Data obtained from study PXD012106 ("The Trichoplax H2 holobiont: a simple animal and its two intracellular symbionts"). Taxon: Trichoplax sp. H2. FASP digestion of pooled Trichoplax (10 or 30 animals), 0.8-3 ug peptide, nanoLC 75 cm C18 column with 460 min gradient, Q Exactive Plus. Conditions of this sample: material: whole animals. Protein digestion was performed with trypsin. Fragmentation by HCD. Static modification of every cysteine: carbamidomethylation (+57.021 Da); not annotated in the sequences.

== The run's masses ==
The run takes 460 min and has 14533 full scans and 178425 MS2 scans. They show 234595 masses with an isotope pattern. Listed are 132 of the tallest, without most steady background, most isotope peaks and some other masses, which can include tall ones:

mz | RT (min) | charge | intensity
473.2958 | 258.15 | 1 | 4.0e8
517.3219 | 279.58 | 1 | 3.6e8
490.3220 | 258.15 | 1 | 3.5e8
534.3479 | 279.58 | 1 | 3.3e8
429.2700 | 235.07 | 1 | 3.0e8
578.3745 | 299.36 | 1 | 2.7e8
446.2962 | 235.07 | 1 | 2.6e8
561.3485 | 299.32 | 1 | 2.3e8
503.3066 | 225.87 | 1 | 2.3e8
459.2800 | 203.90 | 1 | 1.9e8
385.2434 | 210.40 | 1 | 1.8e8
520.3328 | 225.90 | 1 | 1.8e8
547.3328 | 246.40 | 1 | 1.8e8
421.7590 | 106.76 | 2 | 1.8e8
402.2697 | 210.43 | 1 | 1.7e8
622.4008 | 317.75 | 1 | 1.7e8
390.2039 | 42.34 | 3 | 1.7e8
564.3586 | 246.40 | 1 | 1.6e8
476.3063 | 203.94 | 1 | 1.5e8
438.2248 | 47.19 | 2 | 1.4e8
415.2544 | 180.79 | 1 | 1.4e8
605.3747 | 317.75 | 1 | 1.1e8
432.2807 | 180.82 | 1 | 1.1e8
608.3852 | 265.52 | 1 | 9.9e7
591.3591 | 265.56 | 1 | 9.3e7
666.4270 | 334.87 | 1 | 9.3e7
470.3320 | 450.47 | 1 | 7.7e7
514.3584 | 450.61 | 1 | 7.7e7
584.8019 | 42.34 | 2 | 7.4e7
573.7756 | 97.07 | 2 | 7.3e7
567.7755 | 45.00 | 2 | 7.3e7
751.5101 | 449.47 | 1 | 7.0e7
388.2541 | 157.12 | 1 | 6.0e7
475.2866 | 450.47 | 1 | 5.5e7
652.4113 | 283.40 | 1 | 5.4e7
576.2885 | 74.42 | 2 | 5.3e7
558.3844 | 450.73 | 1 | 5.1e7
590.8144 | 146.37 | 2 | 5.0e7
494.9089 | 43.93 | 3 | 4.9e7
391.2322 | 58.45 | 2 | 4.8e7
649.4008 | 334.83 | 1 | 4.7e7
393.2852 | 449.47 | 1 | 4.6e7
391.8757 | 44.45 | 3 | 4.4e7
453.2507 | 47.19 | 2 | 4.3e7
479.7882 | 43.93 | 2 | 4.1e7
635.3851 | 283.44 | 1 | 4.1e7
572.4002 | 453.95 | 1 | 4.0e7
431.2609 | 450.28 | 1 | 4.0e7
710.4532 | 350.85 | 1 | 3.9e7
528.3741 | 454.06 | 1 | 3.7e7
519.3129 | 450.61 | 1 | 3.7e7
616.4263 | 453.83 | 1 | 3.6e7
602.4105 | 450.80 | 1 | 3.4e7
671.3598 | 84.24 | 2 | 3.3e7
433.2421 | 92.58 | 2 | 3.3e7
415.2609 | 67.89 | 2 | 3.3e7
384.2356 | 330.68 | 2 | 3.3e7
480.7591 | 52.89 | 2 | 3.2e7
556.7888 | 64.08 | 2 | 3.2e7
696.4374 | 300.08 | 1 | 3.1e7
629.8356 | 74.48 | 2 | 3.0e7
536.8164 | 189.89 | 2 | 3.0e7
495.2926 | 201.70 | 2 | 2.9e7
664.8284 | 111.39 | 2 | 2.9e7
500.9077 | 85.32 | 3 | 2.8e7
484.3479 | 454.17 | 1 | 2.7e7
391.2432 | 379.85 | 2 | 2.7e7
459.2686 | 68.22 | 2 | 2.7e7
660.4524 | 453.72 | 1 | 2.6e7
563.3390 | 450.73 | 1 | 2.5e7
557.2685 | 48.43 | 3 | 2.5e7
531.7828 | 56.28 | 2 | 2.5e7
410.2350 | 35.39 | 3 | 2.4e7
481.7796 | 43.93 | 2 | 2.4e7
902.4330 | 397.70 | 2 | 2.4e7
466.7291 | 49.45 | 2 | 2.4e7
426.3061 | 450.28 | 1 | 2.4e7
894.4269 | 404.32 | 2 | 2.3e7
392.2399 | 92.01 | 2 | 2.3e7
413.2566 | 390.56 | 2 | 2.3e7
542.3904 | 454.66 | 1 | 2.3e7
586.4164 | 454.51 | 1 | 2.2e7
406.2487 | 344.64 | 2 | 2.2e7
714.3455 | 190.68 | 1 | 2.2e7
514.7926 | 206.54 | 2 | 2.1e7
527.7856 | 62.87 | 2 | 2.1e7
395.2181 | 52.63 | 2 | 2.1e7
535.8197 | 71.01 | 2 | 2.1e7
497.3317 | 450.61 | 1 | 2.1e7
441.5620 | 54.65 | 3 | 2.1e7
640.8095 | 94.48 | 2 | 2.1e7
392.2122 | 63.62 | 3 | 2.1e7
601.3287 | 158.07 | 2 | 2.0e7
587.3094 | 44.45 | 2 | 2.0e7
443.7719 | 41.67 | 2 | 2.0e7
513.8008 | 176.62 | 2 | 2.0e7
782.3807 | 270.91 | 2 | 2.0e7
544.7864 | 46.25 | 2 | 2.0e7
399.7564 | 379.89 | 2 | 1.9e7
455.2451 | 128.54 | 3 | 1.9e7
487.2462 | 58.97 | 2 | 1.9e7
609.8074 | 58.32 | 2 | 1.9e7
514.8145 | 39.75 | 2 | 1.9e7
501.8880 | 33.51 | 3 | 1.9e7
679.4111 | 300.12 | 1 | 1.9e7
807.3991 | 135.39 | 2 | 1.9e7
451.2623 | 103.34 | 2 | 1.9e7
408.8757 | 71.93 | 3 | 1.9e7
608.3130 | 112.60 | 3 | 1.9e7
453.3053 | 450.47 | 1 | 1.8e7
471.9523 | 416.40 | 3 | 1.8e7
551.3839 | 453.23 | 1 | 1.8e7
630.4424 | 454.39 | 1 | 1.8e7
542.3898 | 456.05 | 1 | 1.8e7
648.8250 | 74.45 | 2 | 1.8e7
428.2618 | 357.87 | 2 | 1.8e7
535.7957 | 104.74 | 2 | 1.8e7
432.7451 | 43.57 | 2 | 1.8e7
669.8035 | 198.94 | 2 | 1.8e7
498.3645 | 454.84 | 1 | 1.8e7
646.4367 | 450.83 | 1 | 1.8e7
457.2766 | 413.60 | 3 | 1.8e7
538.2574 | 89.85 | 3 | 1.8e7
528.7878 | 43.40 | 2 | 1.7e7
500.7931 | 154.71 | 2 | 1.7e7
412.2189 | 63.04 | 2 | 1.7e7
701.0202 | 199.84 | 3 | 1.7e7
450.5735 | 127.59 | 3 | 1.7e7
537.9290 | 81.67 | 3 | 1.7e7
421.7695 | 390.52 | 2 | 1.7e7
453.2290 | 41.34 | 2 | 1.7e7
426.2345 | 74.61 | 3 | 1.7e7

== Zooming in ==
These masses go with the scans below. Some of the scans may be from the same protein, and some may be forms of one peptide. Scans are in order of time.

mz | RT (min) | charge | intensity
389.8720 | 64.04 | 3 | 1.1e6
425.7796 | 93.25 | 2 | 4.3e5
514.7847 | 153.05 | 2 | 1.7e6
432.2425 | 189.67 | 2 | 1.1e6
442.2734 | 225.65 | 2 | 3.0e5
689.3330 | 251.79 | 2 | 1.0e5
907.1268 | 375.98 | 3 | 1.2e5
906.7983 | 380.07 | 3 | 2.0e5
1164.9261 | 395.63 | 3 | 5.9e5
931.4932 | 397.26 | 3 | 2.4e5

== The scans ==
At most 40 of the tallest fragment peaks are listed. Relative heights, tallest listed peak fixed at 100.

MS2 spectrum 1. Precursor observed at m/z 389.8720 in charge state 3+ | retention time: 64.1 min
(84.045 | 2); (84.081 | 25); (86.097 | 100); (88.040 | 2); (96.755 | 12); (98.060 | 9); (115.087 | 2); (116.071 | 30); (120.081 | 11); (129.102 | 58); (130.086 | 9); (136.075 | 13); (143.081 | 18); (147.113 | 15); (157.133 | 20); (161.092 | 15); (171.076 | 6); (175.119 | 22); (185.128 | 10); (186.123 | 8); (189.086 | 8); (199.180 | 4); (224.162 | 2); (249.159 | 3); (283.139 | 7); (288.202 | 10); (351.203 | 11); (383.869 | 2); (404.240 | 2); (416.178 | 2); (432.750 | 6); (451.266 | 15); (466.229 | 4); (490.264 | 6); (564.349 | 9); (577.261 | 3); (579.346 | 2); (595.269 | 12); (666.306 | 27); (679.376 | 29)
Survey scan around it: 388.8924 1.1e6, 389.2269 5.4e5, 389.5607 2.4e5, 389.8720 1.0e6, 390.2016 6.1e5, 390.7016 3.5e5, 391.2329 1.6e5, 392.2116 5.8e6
Proposed peptide: STDGKDIYLR 99%
Matched peaks: 175.119 is y1+ +R, 288.202 is y2+ +L, 451.266 is y3+ +Y, 564.349 is y4+ +I, 679.376 is y5+ +D, 404.240 is y6++ +K, 432.750 is y7++ +G, 490.264 is y8++ +D, 189.086 is b2+ +ST, 171.076 is b2-H2O+, 161.092 is a2+, 383.869 is precursor-H2O+++, 186.123 is GK internal, 416.178 is DGKD internal, 84.081 is immonium K-NH3, 86.097 is immonium L/I, 88.040 is immonium D, 136.075 is immonium Y
Likely interfering peptide: LAEDGFK (2+), giving 147.113 is y1+, 185.128 is b2+, 351.203 is y3+, 466.229 is y4+, 595.269 is y5+, 666.306 is y6+

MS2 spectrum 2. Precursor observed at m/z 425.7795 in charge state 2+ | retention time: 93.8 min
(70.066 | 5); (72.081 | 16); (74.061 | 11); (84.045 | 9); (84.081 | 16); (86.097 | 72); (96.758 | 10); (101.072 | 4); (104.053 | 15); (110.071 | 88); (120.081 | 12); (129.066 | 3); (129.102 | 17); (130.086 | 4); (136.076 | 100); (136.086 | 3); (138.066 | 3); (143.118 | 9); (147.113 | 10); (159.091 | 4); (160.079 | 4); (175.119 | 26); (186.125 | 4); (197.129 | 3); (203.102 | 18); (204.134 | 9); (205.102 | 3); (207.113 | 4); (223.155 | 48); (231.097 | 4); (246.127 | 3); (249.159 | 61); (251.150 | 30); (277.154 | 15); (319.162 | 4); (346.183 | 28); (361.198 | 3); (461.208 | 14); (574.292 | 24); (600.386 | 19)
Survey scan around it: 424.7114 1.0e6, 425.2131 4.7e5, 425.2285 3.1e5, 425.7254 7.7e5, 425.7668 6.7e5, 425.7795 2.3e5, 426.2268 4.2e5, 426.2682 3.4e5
Proposed peptide: HLIVLAGK 90%
Matched peaks: 147.113 is y1+ +K, 204.134 is y2+ +G, 251.150 is b2+ +HL, 129.102 is y1-H2O+, 130.086 is y1-NH3+, 186.125 is y2-H2O+, 223.155 is a2+, 72.081 is immonium V, 84.081 is immonium K-NH3, 86.097 is immonium L/I, 110.071 is immonium H

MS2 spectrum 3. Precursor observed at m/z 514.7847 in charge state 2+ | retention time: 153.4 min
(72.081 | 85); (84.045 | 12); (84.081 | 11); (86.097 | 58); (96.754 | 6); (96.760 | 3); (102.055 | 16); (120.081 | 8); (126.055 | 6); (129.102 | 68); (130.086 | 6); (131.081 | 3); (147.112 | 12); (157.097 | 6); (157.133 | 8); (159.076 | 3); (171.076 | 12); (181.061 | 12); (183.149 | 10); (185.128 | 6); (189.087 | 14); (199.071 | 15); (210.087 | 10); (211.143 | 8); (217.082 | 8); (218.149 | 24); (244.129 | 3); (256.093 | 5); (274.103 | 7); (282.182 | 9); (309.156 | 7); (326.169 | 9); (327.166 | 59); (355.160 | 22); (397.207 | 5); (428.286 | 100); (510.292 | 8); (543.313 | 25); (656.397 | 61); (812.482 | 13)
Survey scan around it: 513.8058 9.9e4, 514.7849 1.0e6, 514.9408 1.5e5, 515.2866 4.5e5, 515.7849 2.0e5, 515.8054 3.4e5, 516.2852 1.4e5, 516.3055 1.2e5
Proposed peptide: ESGVLDPLAK 99%
Matched peaks: 147.112 is y1+ +K, 218.149 is y2+ +A, 428.286 is y4+ +PL, 543.313 is y5+ +D, 656.397 is y6+ +L, 812.482 is y8+ +GV, 217.082 is b2+ +ES, 274.103 is b3+ +G, 129.102 is y1-H2O+, 130.086 is y1-NH3+, 199.071 is b2-H2O+, 256.093 is b3-H2O+, 355.160 is b4-H2O+, 102.055 is a1+, 189.087 is a2+, 157.097 is GV internal, 157.133 is LA-CO internal, 183.149 is PL-CO internal, 185.128 is LA internal, 211.143 is PL internal, 244.129 is SGV internal, 282.182 is PLA internal, 326.169 is LDP internal, 397.207 is DPLA internal, 72.081 is immonium V, 84.045 is immonium E-H2O, 84.081 is immonium K-NH3, 86.097 is immonium L/I

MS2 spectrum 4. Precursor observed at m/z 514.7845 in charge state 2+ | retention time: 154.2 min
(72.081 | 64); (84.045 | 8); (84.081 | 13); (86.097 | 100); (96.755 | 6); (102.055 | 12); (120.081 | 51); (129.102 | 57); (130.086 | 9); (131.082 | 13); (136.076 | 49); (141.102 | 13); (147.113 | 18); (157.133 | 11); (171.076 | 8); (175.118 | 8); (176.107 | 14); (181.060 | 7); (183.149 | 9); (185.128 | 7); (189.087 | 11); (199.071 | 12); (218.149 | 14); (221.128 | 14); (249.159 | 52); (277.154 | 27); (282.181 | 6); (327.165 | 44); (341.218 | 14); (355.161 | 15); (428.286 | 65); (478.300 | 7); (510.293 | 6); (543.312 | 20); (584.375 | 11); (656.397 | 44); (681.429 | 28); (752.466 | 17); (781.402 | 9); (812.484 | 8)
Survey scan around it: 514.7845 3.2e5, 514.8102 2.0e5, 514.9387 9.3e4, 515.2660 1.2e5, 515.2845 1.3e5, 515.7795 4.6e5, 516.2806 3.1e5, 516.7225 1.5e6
The same precursor as scan 3. Shared peaks include that scan's y1+, y2+, y4+, y5+, y6+ and y8+.
Proposed peptide: ESGVLDPLAK 99%
Matched peaks: 147.113 is y1+ +K, 218.149 is y2+ +A, 428.286 is y4+ +PL, 543.312 is y5+ +D, 656.397 is y6+ +L, 812.484 is y8+ +GV, 129.102 is y1-H2O+, 130.086 is y1-NH3+, 199.071 is b2-H2O+, 355.161 is b4-H2O+, 102.055 is a1+, 189.087 is a2+, 157.133 is LA-CO internal, 185.128 is LA internal, 282.181 is PLA internal, 72.081 is immonium V, 84.045 is immonium E-H2O, 84.081 is immonium K-NH3, 86.097 is immonium L/I

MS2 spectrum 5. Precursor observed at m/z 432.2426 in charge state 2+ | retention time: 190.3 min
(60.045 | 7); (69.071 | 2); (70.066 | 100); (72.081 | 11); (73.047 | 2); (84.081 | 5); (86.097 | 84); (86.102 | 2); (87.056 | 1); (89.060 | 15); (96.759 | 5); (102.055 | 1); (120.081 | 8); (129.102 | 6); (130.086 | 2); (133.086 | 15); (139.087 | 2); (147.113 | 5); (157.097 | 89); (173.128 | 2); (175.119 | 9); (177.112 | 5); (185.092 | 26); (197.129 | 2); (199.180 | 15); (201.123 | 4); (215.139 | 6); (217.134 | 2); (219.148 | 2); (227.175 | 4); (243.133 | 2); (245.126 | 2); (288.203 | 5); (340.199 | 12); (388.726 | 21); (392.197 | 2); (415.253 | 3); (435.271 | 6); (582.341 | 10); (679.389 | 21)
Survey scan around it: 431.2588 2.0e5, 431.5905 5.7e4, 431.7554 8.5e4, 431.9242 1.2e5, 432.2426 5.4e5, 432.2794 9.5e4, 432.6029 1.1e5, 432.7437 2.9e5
Proposed peptide: SPPFFLR 99%
Matched peaks: 175.119 is y1+ +R, 288.203 is y2+ +L, 435.271 is y3+ +F, 582.341 is y4+ +F, 679.389 is y5+ +P, 340.199 is y5++, 388.726 is y6++ +P, 185.092 is b2+ +SP, 60.045 is a1+, 157.097 is a2+, 217.134 is PF-CO internal, 245.126 is PF internal, 392.197 is PFF internal, 70.066 is immonium P, 86.097 is immonium L/I, 120.081 is immonium F

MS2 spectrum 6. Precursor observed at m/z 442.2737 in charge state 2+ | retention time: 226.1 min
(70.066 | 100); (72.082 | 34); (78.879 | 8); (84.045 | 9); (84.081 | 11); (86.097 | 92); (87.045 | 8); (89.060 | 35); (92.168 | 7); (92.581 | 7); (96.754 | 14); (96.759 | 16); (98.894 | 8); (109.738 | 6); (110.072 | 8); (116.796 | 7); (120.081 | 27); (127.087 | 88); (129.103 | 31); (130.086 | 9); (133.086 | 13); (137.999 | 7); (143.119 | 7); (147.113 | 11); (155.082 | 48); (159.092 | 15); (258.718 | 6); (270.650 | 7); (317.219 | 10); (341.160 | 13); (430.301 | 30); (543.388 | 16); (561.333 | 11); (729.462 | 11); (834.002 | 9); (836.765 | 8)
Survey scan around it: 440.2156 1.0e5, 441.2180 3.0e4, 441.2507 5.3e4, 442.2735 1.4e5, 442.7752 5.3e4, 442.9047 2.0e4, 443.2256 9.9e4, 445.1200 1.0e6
Proposed peptide: GPWILGIK 99%
Matched peaks: 147.113 is y1+ +K, 317.219 is y3+ +GI, 430.301 is y4+ +L, 543.388 is y5+ +I, 729.462 is y6+ +W, 155.082 is b2+ +GP, 341.160 is b3+ +W, 129.103 is y1-H2O+, 130.086 is y1-NH3+, 127.087 is a2+, 70.066 is immonium P, 84.081 is immonium K-NH3, 86.097 is immonium L/I, 159.092 is immonium W

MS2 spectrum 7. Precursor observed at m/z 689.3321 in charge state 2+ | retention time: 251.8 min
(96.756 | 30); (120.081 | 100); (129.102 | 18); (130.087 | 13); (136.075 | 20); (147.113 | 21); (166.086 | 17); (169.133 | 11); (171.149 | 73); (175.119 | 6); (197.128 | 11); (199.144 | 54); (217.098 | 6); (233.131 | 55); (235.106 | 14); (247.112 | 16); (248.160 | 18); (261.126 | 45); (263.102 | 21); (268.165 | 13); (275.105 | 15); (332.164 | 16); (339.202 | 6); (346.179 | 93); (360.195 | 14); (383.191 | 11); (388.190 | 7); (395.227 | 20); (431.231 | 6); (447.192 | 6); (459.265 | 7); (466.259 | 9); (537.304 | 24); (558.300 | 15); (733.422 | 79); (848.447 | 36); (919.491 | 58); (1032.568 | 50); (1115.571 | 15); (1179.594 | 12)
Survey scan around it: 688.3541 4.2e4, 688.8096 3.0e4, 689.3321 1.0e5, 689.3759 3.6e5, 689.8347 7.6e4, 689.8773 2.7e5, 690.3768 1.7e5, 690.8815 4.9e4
Proposed peptide: FDTDVELTYFK 90%
Matched peaks: 147.113 is y1+ +K, 558.300 is y4+ +TYF, 1115.571 is y9+, 263.102 is b2+ +FD, 129.102 is y1-H2O+, 130.087 is y1-NH3+, 235.106 is a2+, 120.081 is immonium F, 136.075 is immonium Y
Likely interfering peptide: VVM[Oxidation]LADPVAAFTK (2+), giving 199.144 is b2+, 248.160 is y2+, 346.179 is b3+, 395.227 is y3+, 459.265 is b4+, 537.304 is y5+, 733.422 is y7+, 848.447 is y8+, 919.491 is y9+, 1032.568 is y10+

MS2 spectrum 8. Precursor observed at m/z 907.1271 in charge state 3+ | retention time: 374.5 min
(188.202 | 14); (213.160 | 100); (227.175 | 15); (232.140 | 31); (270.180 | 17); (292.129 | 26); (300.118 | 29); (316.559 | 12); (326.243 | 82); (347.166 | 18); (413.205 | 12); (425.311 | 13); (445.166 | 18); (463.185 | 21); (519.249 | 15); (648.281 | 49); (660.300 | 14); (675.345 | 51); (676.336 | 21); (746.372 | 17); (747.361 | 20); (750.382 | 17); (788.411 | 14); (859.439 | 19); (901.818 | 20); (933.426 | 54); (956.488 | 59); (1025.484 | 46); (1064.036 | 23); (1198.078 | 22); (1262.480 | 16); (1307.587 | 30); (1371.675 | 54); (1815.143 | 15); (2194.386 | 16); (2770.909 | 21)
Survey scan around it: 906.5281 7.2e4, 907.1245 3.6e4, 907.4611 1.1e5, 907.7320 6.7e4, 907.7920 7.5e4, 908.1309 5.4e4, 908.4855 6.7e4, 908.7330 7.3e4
Proposed peptide: ESYTITIPSDLKPGDLVDVTLDN[Deamidated]GR 90%
Matched peaks: 232.140 is y2+ +GR, 347.166 is y3+ +N[Deamidated], 676.336 is y6+ +TLD, 1371.675 is y13+, 750.382 is y14++ +K, 956.488 is y18++, 445.166 is y4-NH3+, 463.185 is b4-H2O+, 1064.036 is b20-H2O++, 300.118 is PSD internal, 413.205 is IPSD internal

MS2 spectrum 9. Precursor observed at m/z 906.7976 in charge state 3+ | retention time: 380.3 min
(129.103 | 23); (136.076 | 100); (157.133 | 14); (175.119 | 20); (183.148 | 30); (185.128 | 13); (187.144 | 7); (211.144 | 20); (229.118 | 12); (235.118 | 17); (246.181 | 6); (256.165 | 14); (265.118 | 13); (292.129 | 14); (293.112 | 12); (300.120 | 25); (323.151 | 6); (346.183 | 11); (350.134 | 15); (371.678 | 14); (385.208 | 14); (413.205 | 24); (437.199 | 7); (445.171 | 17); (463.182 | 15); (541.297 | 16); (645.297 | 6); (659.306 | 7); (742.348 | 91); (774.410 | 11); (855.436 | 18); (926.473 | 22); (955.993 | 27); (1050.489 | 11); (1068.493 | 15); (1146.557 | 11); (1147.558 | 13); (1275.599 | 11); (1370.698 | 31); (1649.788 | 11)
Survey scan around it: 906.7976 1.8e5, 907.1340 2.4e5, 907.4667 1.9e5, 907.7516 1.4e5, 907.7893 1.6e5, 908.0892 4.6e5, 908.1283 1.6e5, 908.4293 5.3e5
Against scan 8, this peptide measures about 0.99 Da lighter. Moved by the same mass, divided by the ion's charge: that scan's y3+ to 346.183, y13+ to 1370.698, y18++ to 955.993.
Proposed peptide: ESYTITIPSDLKPGDLVDVTLDNGR 60%
Matched peaks: 175.119 is y1+ +R, 346.183 is y3+ +NG, 774.410 is y7+, 1370.698 is y13+, 955.993 is y18++, 855.436 is y16-NH3++, 463.182 is b4-H2O+, 300.120 is PSD internal, 385.208 is GDLV internal, 413.205 is IPSD internal, 541.297 is PSDLK internal, 136.076 is immonium Y

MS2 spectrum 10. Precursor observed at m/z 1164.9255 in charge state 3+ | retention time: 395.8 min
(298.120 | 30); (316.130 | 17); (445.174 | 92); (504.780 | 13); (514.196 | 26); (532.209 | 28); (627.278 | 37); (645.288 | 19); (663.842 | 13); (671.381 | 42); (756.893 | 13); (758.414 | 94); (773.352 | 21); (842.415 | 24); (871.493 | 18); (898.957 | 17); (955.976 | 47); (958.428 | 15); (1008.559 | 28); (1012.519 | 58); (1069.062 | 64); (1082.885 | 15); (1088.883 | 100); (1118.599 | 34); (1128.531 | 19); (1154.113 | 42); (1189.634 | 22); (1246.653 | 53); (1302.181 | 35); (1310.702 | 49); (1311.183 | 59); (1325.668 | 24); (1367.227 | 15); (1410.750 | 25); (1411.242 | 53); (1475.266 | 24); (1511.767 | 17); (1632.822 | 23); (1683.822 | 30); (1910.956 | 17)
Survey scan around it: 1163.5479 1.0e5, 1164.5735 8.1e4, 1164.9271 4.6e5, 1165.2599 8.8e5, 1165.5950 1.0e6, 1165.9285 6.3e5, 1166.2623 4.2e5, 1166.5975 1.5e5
Proposed peptide: EVPSMESIQNAAVLLNLGDSVTTDHISPAGSIAR 99%
Matched peaks: 671.381 is y7+, 758.414 is y8+ +S, 871.493 is y9+ +I, 1008.559 is y10+ +H, 504.780 is y10++, 1325.668 is y13+ +TTD, 1511.767 is y15+ +SV, 1683.822 is y17+ +GD, 842.415 is y17++, 898.957 is y18++ +L, 1910.956 is y19+ +N, 955.976 is y19++, 1012.519 is y20++ +L, 1069.062 is y21++ +L, 1118.599 is y22++ +V, 1154.113 is y23++ +A, 1189.634 is y24++ +A, 1246.653 is y25++ +N, 1367.227 is y27++ +IQ, 1410.750 is y28++ +S, 1475.266 is y29++ +E, 1632.822 is y32++ +PSM, 1088.883 is y32+++, 1302.181 is y26-NH3++, 298.120 is PSM-H2O internal, 316.130 is PSM internal, 445.174 is PSME internal, 532.209 is PSMES internal, 645.288 is PSMESI internal, 1411.242 is y28++ M+1

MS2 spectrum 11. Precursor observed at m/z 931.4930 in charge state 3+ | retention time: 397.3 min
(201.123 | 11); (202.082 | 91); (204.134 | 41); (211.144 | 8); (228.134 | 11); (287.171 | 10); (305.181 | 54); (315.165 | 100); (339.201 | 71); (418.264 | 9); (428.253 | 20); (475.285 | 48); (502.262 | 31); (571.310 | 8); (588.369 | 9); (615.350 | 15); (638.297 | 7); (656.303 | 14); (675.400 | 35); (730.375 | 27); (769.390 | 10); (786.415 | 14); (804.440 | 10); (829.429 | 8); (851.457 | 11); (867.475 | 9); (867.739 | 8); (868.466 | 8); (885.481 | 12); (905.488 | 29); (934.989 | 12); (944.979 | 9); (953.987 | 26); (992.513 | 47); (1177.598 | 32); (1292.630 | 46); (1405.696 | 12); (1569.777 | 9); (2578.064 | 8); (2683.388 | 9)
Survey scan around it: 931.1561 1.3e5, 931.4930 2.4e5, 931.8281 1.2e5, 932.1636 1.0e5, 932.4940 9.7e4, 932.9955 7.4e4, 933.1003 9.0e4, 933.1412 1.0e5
Proposed peptide: SNLIGMGIVPLQYIDGQSTESLGLTGK via the M+1 peak 99%
Matched peaks: 204.134 is y2+ +GK, 305.181 is y3+ +T, 418.264 is y4+ +L, 475.285 is y5+ +G, 588.369 is y6+ +L, 675.400 is y7+ +S, 804.440 is y8+ +E, 905.488 is y9+ +T, 992.513 is y10+ +S, 1177.598 is y12+ +GQ, 1292.630 is y13+ +D, 953.987 is y18++, 202.082 is b2+ +SN, 315.165 is b3+ +L, 428.253 is b4+ +I, 786.415 is b8+, 885.481 is b9+ +V, 201.123 is y4-NH3++, 638.297 is y13-NH3++, 944.979 is y18-H2O++, 656.303 is b7-NH3+, 769.390 is b8-NH3+, 867.475 is b9-H2O+, 287.171 is a3+, 211.144 is PL internal, 228.134 is NL internal, 339.201 is PLQ internal, 502.262 is PLQY internal, 615.350 is PLQYI internal, 730.375 is PLQYID internal

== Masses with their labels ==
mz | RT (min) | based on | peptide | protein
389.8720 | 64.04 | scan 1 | STDGKDIYLR | Cytoplasmic aconitate hydratase (B3RTH5)
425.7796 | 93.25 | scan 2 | HLIVLAGK | Cytoplasmic aconitate hydratase (B3RTH5)
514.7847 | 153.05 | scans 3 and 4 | ESGVLDPLAK | Cytoplasmic aconitate hydratase (B3RTH5)
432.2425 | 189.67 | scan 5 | SPPFFLR | Cytoplasmic aconitate hydratase (B3RTH5)
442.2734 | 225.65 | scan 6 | GPWILGIK | Cytoplasmic aconitate hydratase (B3RTH5)
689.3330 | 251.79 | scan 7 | FDTDVELTYFK | Cytoplasmic aconitate hydratase (B3RTH5)
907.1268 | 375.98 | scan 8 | ESYTITIPSDLKPGDLVDVTLDN[Deamidated]GR | Cytoplasmic aconitate hydratase (B3RTH5)
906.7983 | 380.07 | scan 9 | ESYTITIPSDLKPGDLVDVTLDNGR (uncertain) | Cytoplasmic aconitate hydratase (B3RTH5), if the peptide is right
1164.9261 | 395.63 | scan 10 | EVPSMESIQNAAVLLNLGDSVTTDHISPAGSIAR | Cytoplasmic aconitate hydratase (B3RTH5)
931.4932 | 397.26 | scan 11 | SNLIGMGIVPLQYIDGQSTESLGLTGK via the M+1 peak | Cytoplasmic aconitate hydratase (B3RTH5)

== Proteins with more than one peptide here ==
- Scans 1, 2, 3, 4, 5, 6, 7, 8, 10 and 11: 9 peptides of Cytoplasmic aconitate hydratase (TRIADDRAFT_63287, B3RTH5, Trichoplax adhaerens). These scans cover residues 484-493, 578-587, 645-651, 655-688, 765-772, 786-793, 806-857 and 865-875 of its 891 residues. Scan 9 may belong here too.